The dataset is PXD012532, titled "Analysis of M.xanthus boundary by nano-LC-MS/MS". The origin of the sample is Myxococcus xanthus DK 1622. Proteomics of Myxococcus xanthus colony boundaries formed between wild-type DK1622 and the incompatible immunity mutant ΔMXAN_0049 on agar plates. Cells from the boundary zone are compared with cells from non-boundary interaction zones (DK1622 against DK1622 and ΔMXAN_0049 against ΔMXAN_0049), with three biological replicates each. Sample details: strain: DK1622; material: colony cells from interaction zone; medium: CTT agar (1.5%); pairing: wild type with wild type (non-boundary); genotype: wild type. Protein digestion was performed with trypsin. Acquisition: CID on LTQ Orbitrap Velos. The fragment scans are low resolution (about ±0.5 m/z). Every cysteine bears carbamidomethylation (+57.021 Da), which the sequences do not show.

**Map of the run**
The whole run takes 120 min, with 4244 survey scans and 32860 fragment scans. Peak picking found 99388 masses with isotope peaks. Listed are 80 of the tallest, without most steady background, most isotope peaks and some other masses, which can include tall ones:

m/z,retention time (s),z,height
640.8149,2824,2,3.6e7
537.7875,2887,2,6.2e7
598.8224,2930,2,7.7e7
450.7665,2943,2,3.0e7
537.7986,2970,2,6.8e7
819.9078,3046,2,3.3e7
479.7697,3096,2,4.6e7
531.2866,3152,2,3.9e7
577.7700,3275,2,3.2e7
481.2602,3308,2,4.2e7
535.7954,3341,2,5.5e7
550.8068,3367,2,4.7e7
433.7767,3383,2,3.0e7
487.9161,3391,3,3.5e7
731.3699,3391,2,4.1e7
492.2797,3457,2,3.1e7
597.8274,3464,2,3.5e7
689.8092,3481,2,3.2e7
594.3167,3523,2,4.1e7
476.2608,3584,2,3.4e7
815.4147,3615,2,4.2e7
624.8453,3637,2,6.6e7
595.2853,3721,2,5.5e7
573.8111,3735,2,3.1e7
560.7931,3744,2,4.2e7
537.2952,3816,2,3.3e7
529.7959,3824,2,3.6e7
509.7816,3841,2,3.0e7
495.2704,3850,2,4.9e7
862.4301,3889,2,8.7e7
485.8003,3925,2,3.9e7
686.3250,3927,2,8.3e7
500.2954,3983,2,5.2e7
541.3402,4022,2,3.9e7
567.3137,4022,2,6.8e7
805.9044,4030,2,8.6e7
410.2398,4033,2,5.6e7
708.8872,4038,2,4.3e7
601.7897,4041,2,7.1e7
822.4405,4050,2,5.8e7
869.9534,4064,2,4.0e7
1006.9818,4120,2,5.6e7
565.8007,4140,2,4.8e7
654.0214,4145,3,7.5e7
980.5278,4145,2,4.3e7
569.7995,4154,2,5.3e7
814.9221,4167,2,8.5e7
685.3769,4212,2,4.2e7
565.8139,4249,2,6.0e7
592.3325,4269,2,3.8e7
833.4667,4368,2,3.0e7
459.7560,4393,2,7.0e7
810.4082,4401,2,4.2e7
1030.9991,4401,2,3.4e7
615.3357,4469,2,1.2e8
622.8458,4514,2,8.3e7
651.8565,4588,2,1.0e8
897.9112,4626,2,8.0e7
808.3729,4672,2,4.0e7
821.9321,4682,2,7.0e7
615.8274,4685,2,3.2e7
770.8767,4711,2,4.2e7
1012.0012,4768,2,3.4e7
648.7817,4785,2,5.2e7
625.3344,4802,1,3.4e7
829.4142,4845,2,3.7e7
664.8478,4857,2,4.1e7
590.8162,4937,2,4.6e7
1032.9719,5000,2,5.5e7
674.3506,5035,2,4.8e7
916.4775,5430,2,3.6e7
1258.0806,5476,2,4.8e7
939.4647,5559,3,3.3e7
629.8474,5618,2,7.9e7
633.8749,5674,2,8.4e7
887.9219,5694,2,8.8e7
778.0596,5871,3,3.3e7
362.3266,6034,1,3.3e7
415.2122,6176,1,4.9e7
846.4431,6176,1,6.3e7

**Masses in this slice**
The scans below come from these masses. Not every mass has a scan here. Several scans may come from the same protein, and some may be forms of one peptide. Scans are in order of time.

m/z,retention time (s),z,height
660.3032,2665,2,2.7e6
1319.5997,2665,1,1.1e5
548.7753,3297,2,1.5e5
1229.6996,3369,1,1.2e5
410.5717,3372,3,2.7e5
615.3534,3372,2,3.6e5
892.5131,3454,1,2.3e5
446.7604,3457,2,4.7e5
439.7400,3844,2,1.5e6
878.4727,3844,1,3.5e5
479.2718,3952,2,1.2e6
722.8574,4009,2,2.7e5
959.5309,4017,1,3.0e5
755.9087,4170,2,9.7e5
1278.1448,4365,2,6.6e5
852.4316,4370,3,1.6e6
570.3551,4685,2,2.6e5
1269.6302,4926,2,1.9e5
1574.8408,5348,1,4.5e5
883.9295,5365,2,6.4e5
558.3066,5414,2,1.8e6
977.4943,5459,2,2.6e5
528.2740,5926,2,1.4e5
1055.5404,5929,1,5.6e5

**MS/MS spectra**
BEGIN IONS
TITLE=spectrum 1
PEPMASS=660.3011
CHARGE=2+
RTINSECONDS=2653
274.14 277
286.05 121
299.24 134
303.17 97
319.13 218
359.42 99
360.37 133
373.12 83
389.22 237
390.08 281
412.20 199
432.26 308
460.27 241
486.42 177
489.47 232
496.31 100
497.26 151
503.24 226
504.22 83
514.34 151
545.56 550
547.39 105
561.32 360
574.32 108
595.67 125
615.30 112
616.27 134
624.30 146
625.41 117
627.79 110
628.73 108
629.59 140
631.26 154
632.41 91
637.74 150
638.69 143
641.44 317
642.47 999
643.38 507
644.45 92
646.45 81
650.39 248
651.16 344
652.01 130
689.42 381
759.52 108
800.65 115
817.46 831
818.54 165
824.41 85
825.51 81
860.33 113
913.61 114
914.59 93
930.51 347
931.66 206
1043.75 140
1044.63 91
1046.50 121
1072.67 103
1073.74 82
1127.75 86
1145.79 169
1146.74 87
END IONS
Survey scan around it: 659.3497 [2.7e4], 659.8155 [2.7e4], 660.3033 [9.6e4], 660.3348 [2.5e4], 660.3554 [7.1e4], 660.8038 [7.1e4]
Fragment annotation: 274.14 is y2 | 389.22 is y3 | 460.27 is y4 | 561.32 is y5 | 689.42 is y6 | 817.46 is y7 | 930.51 is y8 | 390.08 is b3 | 503.24 is b4 | 631.26 is b5 | 860.33 is b7 | 1046.50 is b9 | 373.12 is b3-NH3 | 651.16 is precursor-H2O^2+ | 504.22 is b4 isotope | 818.54 is y7 isotope | 931.66 is y8 isotope
Interpretation: DNCIQQTADVR
Reliability: 99%

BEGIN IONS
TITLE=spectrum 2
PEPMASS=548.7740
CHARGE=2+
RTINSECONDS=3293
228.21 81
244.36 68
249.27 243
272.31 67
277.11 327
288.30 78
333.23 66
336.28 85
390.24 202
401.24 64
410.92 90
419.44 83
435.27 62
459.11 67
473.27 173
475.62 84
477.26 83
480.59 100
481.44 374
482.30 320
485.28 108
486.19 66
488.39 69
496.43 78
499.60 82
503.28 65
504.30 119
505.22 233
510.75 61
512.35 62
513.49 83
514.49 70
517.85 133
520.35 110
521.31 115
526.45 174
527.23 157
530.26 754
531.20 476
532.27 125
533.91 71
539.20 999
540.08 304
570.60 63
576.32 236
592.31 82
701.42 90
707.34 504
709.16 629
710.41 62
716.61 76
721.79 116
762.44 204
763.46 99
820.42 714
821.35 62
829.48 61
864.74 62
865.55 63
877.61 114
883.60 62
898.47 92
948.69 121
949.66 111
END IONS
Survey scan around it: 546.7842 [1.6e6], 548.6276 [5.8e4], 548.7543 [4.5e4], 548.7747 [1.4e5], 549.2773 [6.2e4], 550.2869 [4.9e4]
Fragment annotation: 505.22 is y5 | 576.32 is y6 | 707.34 is y7 | 820.42 is y8 | 410.92 is y8^2+ | 277.11 is b2 | 521.31 is b4 | 592.31 is b5 | 228.21 is y2-H2O | 503.28 is b4-H2O | 249.27 is a2 | 390.24 is y4 or b3 | 821.35 is y8 isotope
Interpretation: IYIMADSGAR
Reliability: 98%

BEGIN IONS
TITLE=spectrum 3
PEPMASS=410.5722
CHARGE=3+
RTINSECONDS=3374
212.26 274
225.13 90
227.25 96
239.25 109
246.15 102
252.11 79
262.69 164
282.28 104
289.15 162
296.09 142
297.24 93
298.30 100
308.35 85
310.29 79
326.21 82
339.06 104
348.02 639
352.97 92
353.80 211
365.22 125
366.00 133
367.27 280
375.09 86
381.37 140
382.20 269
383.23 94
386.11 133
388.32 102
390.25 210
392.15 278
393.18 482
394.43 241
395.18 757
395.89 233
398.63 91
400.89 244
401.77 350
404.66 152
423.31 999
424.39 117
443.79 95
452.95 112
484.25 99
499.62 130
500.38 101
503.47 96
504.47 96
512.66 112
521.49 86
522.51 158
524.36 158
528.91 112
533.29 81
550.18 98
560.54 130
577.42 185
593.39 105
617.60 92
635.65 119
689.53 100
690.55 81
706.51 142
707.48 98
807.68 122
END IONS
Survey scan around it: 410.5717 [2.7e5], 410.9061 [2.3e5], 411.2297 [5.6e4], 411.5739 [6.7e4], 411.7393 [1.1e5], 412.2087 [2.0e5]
Fragment annotation: 227.25 is y2 | 326.21 is y3 | 423.31 is y4 | 524.36 is y5 | 298.30 is y6^2+ | 522.51 is b5 | 706.51 is b7 | 353.80 is b7^2+ | 807.68 is b8 | 395.18 is b8-H2O^2+ | 308.35 is b3 or y3-H2O | 452.95 is b9^2+ or y9-H2O^2+ | 424.39 is y4 isotope
Interpretation: LGHITLATPVAH
Reliability: 99%

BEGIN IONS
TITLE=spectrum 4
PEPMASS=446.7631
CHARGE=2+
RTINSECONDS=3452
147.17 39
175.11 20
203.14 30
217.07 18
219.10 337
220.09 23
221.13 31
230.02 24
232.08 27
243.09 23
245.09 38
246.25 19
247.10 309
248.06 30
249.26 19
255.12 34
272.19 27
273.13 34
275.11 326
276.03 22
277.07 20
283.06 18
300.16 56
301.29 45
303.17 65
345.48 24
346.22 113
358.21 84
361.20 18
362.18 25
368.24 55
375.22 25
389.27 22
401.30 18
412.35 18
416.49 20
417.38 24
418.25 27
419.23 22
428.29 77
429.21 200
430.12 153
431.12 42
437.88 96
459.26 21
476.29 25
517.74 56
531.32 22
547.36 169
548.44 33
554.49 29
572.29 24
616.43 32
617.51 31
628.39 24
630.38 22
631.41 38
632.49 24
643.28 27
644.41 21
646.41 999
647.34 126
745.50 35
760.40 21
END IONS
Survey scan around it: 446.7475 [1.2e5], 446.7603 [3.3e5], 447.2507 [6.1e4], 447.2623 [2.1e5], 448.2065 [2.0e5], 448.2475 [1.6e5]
Fragment annotation: 147.17 is y1 | 375.22 is y3 | 476.29 is y4 | 547.36 is y5 | 646.41 is y6 | 745.50 is y7 | 247.10 is b2 | 346.22 is b3 | 417.38 is b4 | 631.41 is b6 | 358.21 is y3-NH3 | 459.26 is y4-NH3 | 628.39 is y6-H2O | 219.10 is a2 | 389.27 is a4 | 437.88 is precursor-H2O^2+ | 548.44 is y5 isotope | 647.34 is y6 isotope
Interpretation: FVVATLDK
Reliability: 99%

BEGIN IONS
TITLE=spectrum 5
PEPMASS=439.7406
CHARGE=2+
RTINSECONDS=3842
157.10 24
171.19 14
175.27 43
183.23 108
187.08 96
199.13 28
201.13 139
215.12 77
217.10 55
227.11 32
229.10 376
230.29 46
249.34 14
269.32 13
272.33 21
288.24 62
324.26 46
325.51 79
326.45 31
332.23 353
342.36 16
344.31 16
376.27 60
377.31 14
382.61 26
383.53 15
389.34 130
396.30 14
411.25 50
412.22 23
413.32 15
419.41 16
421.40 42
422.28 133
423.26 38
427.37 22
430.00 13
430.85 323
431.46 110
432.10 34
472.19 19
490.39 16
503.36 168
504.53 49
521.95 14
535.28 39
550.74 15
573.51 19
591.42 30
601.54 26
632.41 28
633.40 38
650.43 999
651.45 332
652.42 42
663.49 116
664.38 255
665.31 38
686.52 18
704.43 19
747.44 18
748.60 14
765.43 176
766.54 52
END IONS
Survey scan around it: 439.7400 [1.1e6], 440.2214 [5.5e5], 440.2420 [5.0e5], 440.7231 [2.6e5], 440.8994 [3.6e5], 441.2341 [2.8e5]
Fragment annotation: 175.27 is y1 | 288.24 is y2 | 389.34 is y3 | 503.36 is y4 | 650.43 is y5 | 765.43 is y6 | 229.10 is b2 | 376.27 is b3 | 591.42 is b5 | 157.10 is y1-H2O | 632.41 is y5-H2O | 633.40 is y5-NH3 | 201.13 is a2 | 430.85 is precursor-H2O^2+ | 377.31 is b3 isotope | 504.53 is y4 isotope | 651.45 is y5 isotope | 766.54 is y6 isotope
Interpretation: LDFNTLR
Reliability: 99%

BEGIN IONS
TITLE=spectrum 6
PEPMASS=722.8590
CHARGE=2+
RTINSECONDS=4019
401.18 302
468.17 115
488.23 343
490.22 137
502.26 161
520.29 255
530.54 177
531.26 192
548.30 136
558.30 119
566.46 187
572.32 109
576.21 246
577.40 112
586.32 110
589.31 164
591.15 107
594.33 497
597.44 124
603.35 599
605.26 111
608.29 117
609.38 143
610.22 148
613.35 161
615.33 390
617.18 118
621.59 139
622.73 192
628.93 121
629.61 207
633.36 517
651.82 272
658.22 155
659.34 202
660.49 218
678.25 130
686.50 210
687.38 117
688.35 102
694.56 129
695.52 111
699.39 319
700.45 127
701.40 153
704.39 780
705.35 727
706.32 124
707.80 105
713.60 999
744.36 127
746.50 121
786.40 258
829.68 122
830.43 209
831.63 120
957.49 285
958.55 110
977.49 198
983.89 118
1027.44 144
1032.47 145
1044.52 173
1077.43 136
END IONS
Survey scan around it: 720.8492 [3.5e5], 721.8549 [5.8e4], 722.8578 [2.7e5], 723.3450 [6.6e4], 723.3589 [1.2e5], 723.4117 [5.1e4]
Fragment annotation: 401.18 is y3 | 488.23 is y4 | 701.40 is y6 | 830.43 is y7 | 977.49 is y8 | 594.33 is y10^2+ | 651.82 is y11^2+ | 468.17 is b5 | 615.33 is b6 | 744.36 is b7 | 957.49 is b9 | 1044.52 is b10 | 1027.44 is b10-NH3 | 713.60 is precursor-H2O^2+ | 831.63 is y7 isotope | 958.55 is b9 isotope
Interpretation: AADPLFENVSPER
Reliability: 99%

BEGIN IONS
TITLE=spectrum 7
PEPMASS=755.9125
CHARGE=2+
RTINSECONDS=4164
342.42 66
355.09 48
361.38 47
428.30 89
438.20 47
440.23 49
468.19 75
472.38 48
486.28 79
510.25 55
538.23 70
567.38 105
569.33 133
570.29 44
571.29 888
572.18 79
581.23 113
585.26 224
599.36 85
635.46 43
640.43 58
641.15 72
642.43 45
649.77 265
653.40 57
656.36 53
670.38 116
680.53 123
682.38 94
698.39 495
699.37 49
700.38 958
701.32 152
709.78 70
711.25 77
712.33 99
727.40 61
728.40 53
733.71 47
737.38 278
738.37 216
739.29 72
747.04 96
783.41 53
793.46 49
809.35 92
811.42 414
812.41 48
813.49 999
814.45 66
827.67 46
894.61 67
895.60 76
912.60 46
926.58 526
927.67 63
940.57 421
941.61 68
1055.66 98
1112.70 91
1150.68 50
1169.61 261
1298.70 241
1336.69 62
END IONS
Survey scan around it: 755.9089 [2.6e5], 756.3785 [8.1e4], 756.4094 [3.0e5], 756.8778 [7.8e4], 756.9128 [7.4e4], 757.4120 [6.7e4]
Fragment annotation: 571.29 is y5 | 700.38 is y6 | 813.49 is y7 | 926.58 is y8 | 1055.66 is y9 | 1112.70 is y10 | 1169.61 is y11 | 1298.70 is y12 | 649.77 is y12^2+ | 585.26 is b6 | 698.39 is b7 | 811.42 is b8 | 940.57 is b9 | 1150.68 is b11 | 1336.69 is b13 | 682.38 is y6-H2O | 438.20 is b5-H2O | 567.38 is b6-H2O | 680.53 is b7-H2O | 793.46 is b8-H2O | 428.30 is a5 | 670.38 is a7 | 912.60 is a9 | 747.04 is precursor-H2O^2+ | 572.18 is y5 isotope | 701.32 is y6 isotope | 812.41 is b8 isotope | 814.45 is y7 isotope | 927.67 is y8 isotope | 941.61 is b9 isotope
Interpretation: LVEGGEIIEPLGER
Reliability: 99%

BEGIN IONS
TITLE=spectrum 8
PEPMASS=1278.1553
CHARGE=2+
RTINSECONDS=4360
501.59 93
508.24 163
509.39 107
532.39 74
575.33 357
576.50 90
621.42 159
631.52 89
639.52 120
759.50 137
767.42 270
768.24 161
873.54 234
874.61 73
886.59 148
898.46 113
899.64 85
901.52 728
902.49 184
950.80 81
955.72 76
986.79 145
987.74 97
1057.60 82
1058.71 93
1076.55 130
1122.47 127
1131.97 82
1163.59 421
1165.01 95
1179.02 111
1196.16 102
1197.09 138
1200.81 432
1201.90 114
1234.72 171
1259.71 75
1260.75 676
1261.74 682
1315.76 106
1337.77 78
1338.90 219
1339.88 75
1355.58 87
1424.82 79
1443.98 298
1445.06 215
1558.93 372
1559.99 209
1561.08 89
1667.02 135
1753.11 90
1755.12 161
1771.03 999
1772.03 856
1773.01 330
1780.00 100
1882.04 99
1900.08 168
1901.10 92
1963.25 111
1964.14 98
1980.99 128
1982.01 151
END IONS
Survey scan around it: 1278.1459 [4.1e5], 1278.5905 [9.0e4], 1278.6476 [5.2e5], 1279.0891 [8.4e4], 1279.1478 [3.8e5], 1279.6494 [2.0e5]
Fragment annotation: 532.39 is y5 | 631.52 is y6 | 759.50 is y7 | 873.54 is y8 | 986.79 is y9 | 1200.81 is y11 | 1315.76 is y12 | 1443.98 is y13 | 1558.93 is y14 | 1771.03 is y16 | 1900.08 is y17 | 950.80 is y17^2+ | 1057.60 is y19^2+ | 1122.47 is y20^2+ | 1179.02 is y21^2+ | 1882.04 is y17-H2O | 639.52 is b6-NH3 | 767.42 is b7-H2O | 1337.77 is b12-H2O | 1780.00 is b16-NH3 | 768.24 is b7-H2O isotope | 874.61 is y8 isotope | 987.74 is y9 isotope | 1201.90 is y11 isotope | 1445.06 is y13 isotope | 1559.99 is y14 isotope | 1772.03 is y16 isotope | 1901.10 is y17 isotope
Interpretation: QAIETLEPDDKDTLLNQVNAAEK
Reliability: 99%

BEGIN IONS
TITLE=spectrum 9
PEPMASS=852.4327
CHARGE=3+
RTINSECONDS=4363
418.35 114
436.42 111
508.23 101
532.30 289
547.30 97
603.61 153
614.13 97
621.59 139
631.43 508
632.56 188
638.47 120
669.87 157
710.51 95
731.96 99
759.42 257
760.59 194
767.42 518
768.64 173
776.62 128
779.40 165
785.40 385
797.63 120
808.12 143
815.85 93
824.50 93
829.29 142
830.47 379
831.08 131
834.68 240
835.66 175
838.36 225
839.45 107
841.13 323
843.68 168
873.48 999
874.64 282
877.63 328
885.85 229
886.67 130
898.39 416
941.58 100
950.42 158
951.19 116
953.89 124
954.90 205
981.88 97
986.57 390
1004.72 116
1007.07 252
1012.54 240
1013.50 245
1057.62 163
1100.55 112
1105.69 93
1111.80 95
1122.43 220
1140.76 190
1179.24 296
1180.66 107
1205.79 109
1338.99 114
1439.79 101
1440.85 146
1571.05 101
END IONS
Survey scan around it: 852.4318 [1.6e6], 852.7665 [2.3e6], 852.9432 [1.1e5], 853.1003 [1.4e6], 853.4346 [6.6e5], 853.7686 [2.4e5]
Same neutral mass as scan 8, at another charge and at about the same time. Shared peaks include scan 8's y5, y6, y7, y8, y9, y17^2+, y19^2+ and y20^2+.
Fragment annotation: 418.35 is y4 | 532.30 is y5 | 631.43 is y6 | 759.42 is y7 | 873.48 is y8 | 986.57 is y9 | 885.85 is y16^2+ | 950.42 is y17^2+ | 1007.07 is y18^2+ | 1057.62 is y19^2+ | 1122.43 is y20^2+ | 1012.54 is b18^2+ | 1140.76 is b21^2+ | 638.47 is b6-H2O | 767.42 is b7-H2O | 776.62 is b14-H2O^2+ | 785.40 is b7 or b14^2+ | 632.56 is y6 isotope | 874.64 is y8 isotope
Interpretation: QAIETLEPDDKDTLLNQVNAAEK
Reliability: 99%

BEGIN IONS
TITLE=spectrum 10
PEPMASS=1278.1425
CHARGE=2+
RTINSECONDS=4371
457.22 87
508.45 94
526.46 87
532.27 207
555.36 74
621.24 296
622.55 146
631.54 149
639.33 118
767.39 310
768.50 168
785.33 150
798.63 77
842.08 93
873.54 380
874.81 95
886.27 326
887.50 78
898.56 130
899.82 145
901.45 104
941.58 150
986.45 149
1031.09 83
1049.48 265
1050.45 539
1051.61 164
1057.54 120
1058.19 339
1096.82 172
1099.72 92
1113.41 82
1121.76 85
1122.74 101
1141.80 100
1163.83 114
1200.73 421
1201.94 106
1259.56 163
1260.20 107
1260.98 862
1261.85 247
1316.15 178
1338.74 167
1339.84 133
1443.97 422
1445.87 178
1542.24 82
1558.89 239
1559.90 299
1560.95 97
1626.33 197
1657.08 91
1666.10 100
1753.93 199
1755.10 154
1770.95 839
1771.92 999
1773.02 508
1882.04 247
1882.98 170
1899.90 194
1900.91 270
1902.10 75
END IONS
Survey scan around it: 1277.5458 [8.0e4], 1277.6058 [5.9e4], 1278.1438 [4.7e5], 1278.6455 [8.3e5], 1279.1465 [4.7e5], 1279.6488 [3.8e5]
Same neutral mass as scan 9, in a different charge state and at about the same time. Recurring here: that scan's y5, y6, y8, y9, y16^2+ and y19^2+.
Fragment annotation: 532.27 is y5 | 631.54 is y6 | 873.54 is y8 | 986.45 is y9 | 1099.72 is y10 | 1200.73 is y11 | 1443.97 is y13 | 1558.89 is y14 | 1770.95 is y16 | 886.27 is y16^2+ | 1899.90 is y17 | 1057.54 is y19^2+ | 785.33 is b7 | 842.08 is b15^2+ | 1753.93 is y16-NH3 | 1882.04 is y17-H2O | 941.58 is y17-H2O^2+ | 526.46 is b5-NH3 | 639.33 is b6-NH3 | 767.39 is b7-H2O | 1338.74 is b12-NH3 | 1339.84 is b12-NH3 isotope | 1755.10 is y16-NH3 isotope | 1771.92 is y16 isotope | 1900.91 is y17 isotope
Interpretation: QAIETLEPDDKDTLLNQVNAAEK
Reliability: 99%

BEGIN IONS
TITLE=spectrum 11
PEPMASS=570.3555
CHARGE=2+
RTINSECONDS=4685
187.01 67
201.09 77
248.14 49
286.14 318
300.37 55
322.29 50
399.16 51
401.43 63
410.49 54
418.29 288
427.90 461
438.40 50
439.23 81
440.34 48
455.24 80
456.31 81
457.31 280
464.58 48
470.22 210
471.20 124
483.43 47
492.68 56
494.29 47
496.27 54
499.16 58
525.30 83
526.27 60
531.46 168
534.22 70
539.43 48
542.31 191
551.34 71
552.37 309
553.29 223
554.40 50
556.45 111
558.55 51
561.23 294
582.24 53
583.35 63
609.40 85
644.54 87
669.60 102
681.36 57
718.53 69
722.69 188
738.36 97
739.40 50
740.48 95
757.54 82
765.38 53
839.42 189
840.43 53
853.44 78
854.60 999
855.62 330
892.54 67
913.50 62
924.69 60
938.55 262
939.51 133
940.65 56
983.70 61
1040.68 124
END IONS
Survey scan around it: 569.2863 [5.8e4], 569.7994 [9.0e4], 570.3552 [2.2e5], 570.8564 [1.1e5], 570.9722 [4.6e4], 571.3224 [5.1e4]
Fragment annotation: 248.14 is y2 | 418.29 is y4 | 531.46 is y5 | 644.54 is y6 | 757.54 is y7 | 854.60 is y8 | 427.90 is y8^2+ | 983.70 is y9 | 1040.68 is y10 | 286.14 is b3 | 496.27 is b5 | 609.40 is b6 | 892.54 is b9 | 740.48 is y7-NH3 | 561.23 is precursor-H2O^2+ | 855.62 is y8 isotope
Interpretation: VGEPLLLGITK
Reliability: 99%

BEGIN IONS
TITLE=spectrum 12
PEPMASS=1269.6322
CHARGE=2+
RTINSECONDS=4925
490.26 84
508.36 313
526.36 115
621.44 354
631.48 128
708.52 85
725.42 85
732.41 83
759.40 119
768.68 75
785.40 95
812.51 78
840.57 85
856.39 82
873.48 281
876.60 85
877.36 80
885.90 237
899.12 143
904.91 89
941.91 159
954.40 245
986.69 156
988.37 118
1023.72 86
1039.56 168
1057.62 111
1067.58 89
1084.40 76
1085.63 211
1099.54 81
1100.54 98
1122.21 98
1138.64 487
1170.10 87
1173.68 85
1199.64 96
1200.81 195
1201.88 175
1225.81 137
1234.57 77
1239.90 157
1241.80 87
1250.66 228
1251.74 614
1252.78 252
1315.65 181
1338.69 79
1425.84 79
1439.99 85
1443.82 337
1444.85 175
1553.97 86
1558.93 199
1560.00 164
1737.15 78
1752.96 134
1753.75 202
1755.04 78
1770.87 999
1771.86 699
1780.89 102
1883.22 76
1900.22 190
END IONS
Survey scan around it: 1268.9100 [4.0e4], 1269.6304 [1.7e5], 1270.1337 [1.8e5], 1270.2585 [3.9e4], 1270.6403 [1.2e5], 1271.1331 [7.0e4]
Relative to scan 10, this peptide measures about 17.02 Da lighter. The peaks in common include that scan's y9, y10, y11, y13, y14, y16, y17 and y19^2+.
Fragment annotation: 631.48 is y6 | 759.40 is y7 | 873.48 is y8 | 986.69 is y9 | 1099.54 is y10 | 1200.81 is y11 | 1315.65 is y12 | 1443.82 is y13 | 1558.93 is y14 | 1770.87 is y16 | 1900.22 is y17 | 1057.62 is y19^2+ | 1122.21 is y20^2+ | 526.36 is b5 | 1338.69 is b12 | 856.39 is y8-NH3 | 1425.84 is y13-H2O | 1752.96 is y16-H2O | 1883.22 is y17-NH3 | 508.36 is b5-H2O | 621.44 is b6-H2O | 1067.58 is a10 | 1201.88 is y11 isotope | 1444.85 is y13 isotope | 1560.00 is y14 isotope | 1771.86 is y16 isotope
Interpretation: (-17.03)-QAIETLEPDDKDTLLNQVNAAEK
Reliability: 99%

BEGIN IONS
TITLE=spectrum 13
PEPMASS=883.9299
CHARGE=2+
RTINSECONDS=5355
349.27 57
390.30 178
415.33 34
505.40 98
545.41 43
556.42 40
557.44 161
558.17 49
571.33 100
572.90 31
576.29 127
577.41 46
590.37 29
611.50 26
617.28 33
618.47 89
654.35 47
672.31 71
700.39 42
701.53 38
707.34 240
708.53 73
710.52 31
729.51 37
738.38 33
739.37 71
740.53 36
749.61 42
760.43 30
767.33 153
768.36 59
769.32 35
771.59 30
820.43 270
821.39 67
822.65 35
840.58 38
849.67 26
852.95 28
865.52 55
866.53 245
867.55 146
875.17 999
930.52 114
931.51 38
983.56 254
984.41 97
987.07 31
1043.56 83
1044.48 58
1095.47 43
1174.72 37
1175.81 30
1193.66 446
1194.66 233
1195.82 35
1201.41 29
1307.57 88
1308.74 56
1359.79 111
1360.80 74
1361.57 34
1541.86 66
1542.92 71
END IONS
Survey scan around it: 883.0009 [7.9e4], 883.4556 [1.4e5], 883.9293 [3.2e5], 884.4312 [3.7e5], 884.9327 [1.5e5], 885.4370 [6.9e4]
Relative to scan 2, the neutral mass is about 670.31 Da heavier. Shared peaks include that scan's y5, y6, y7 and y8.
Fragment annotation: 390.30 is y4 | 505.40 is y5 | 576.29 is y6 | 707.34 is y7 | 820.43 is y8 | 983.56 is y9 | 1193.66 is y11 | 1307.57 is y12 | 1541.86 is y14 | 771.59 is y14^2+ | 556.42 is b5-H2O | 654.35 is b6-NH3 | 767.33 is b7-NH3 | 930.52 is b8-NH3 | 1043.56 is b9-NH3 | 1174.72 is b10-NH3 | 1359.79 is b12-H2O | 875.17 is precursor-H2O^2+ | 577.41 is y6 isotope | 708.53 is y7 isotope | 768.36 is b7-NH3 isotope | 821.39 is y8 isotope | 931.51 is b8-NH3 isotope | 984.41 is y9 isotope | 1044.48 is b9-NH3 isotope | 1175.81 is b10-NH3 isotope | 1194.66 is y11 isotope | 1308.74 is y12 isotope | 1542.92 is y14 isotope
Interpretation: QPSFNPIYIMADSGAR
Reliability: 99%

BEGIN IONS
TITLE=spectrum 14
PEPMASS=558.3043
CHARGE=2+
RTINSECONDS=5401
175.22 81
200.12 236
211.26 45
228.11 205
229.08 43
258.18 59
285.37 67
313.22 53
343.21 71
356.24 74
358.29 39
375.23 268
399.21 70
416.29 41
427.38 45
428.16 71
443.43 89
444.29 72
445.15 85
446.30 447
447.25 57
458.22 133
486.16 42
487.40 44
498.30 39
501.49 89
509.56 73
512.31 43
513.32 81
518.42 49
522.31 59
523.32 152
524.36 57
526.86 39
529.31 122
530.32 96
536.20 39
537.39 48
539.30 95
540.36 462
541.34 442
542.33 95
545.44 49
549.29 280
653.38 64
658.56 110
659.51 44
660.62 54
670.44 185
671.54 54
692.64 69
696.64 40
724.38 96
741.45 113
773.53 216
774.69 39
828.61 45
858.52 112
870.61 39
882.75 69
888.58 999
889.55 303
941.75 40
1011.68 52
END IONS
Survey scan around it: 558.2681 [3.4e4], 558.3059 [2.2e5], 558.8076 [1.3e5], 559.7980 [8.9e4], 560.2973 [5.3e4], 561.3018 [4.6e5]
Fragment annotation: 175.22 is y1 | 375.23 is y3 | 446.30 is y4 | 658.56 is y6 | 773.53 is y7 | 888.58 is y8 | 445.15 is y8^2+ | 501.49 is y9^2+ | 228.11 is b2 | 343.21 is b3 | 458.22 is b4 | 670.44 is b6 | 741.45 is b7 | 828.61 is b8 | 358.29 is y3-NH3 | 870.61 is y8-H2O | 211.26 is b2-NH3 | 539.30 is b5-H2O | 540.36 is b5-NH3 | 653.38 is b6-NH3 | 724.38 is b7-NH3 | 200.12 is a2 | 529.31 is a5 | 549.29 is precursor-H2O^2+ | 447.25 is y4 isotope | 659.51 is y6 isotope | 671.54 is b6 isotope | 774.69 is y7 isotope | 889.55 is y8 isotope
Interpretation: NLDDVLASLR
Reliability: 99%

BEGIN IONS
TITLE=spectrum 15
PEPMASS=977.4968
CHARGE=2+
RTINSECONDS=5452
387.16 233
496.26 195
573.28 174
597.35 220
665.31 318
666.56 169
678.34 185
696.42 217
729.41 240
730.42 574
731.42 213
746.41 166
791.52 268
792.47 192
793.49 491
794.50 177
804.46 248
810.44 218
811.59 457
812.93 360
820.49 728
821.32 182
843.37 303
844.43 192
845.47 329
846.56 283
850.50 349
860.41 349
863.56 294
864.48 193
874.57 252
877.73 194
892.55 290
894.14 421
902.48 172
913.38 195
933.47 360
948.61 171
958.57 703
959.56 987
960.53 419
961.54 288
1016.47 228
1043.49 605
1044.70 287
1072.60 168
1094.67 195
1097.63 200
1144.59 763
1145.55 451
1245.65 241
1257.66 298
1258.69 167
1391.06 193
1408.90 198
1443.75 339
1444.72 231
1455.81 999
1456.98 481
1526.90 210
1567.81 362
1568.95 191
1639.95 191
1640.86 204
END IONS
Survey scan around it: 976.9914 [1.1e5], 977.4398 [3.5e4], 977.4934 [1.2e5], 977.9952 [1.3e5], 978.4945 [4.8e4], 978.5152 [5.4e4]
Fragment annotation: 387.16 is y3 | 573.28 is y4 | 860.41 is y6 | 959.56 is y7 | 1016.47 is y8 | 1144.59 is y10 | 1245.65 is y11 | 1455.81 is y13 | 1526.90 is y14 | 810.44 is b8 | 1094.67 is b12 | 1567.81 is b15 | 843.37 is y6-NH3 | 793.49 is b8-NH3 | 850.50 is b9-NH3 | 794.50 is b8-NH3 isotope | 844.43 is y6-NH3 isotope | 960.53 is y7 isotope | 1145.55 is y10 isotope | 1456.98 is y13 isotope | 1568.95 is b15 isotope
Interpretation: ADIQAPLTGAGVWTWPDR
Reliability: 99%

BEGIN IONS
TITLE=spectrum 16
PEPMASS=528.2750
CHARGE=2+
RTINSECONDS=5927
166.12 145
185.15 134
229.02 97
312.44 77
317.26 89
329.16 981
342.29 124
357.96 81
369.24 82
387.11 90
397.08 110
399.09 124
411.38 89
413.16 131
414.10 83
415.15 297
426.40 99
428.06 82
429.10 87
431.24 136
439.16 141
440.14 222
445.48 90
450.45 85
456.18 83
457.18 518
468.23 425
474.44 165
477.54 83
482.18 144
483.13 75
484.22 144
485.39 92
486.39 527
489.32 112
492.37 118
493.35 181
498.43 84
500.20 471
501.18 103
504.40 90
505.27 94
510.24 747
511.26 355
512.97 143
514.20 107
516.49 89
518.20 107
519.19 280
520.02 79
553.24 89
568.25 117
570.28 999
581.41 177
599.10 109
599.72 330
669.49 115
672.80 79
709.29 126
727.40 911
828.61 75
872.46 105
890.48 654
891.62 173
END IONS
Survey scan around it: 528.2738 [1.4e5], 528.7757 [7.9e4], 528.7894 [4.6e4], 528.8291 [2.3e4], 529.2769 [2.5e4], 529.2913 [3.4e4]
Fragment annotation: 166.12 is y1 | 329.16 is y2 | 457.18 is y3 | 570.28 is y4 | 669.49 is y5 | 387.11 is b4 | 486.39 is b5 | 727.40 is b7 | 890.48 is b8 | 553.24 is y4-NH3 | 369.24 is b4-H2O | 468.23 is b5-H2O | 581.41 is b6-H2O | 872.46 is b8-H2O | 519.19 is precursor-H2O^2+ | 891.62 is b8 isotope
Interpretation: EGLSVLQYF
Reliability: 99%

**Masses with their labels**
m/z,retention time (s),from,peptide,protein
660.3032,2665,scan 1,DNCIQQTADVR,Uncharacterized protein (Q1D5W5)
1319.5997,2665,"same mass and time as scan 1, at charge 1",DNCIQQTADVR,Uncharacterized protein (Q1D5W5)
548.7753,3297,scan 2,IYIMADSGAR,rpoC
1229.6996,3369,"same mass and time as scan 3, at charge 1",LGHITLATPVAH,rpoC
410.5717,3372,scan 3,LGHITLATPVAH,rpoC
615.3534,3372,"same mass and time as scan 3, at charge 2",LGHITLATPVAH,rpoC
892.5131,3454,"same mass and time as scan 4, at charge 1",FVVATLDK,Uncharacterized AAA domain-containing protein ycf46 (Q1D0J0)
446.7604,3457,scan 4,FVVATLDK,Uncharacterized AAA domain-containing protein ycf46 (Q1D0J0)
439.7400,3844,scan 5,LDFNTLR,Uncharacterized protein (Q1D5W5)
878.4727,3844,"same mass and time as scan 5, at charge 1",LDFNTLR,Uncharacterized protein (Q1D5W5)
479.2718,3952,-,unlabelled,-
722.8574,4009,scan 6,AADPLFENVSPER,Co-chaperone DjlA N-terminal domain-containing protein (Q1CZQ9)
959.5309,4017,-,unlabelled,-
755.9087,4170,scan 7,LVEGGEIIEPLGER,rpoC
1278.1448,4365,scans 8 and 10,QAIETLEPDDKDTLLNQVNAAEK,Uncharacterized protein (Q1D5W5)
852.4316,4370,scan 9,QAIETLEPDDKDTLLNQVNAAEK,Uncharacterized protein (Q1D5W5)
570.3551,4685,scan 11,VGEPLLLGITK,rpoC
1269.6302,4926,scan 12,(-17.03)-QAIETLEPDDKDTLLNQVNAAEK,Uncharacterized protein (Q1D5W5)
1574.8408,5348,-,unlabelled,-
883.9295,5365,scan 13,QPSFNPIYIMADSGAR,rpoC
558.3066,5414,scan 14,NLDDVLASLR,Co-chaperone DjlA N-terminal domain-containing protein (Q1CZQ9)
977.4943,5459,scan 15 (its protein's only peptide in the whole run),ADIQAPLTGAGVWTWPDR,Shikimate 5-dehydrogenase (Q1D6K6) (rests on one peptide)
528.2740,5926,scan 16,EGLSVLQYF,rpoC
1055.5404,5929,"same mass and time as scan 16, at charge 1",EGLSVLQYF,rpoC

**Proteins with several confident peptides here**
- Scans 1, 5, 8, 9, 10 and 12: 3 peptides of Uncharacterized protein (MXAN_3776, Q1D5W5). These scans cover residues 122-132 and 162-191 of its 215 residues.
- Scans 2, 3, 7, 11, 13 and 16: 6 peptides of DNA-directed RNA polymerase subunit beta' (rpoC, Q1D7U2). These scans cover residues 102-113, 707-722, 756-764, 816-829 and 1292-1302 of its 1403 residues.
- Scans 6 and 14: 2 peptides of Co-chaperone DjlA N-terminal domain-containing protein (MXAN_5979, Q1CZQ9). These scans cover residues 73-82 and 182-194 of its 274 residues.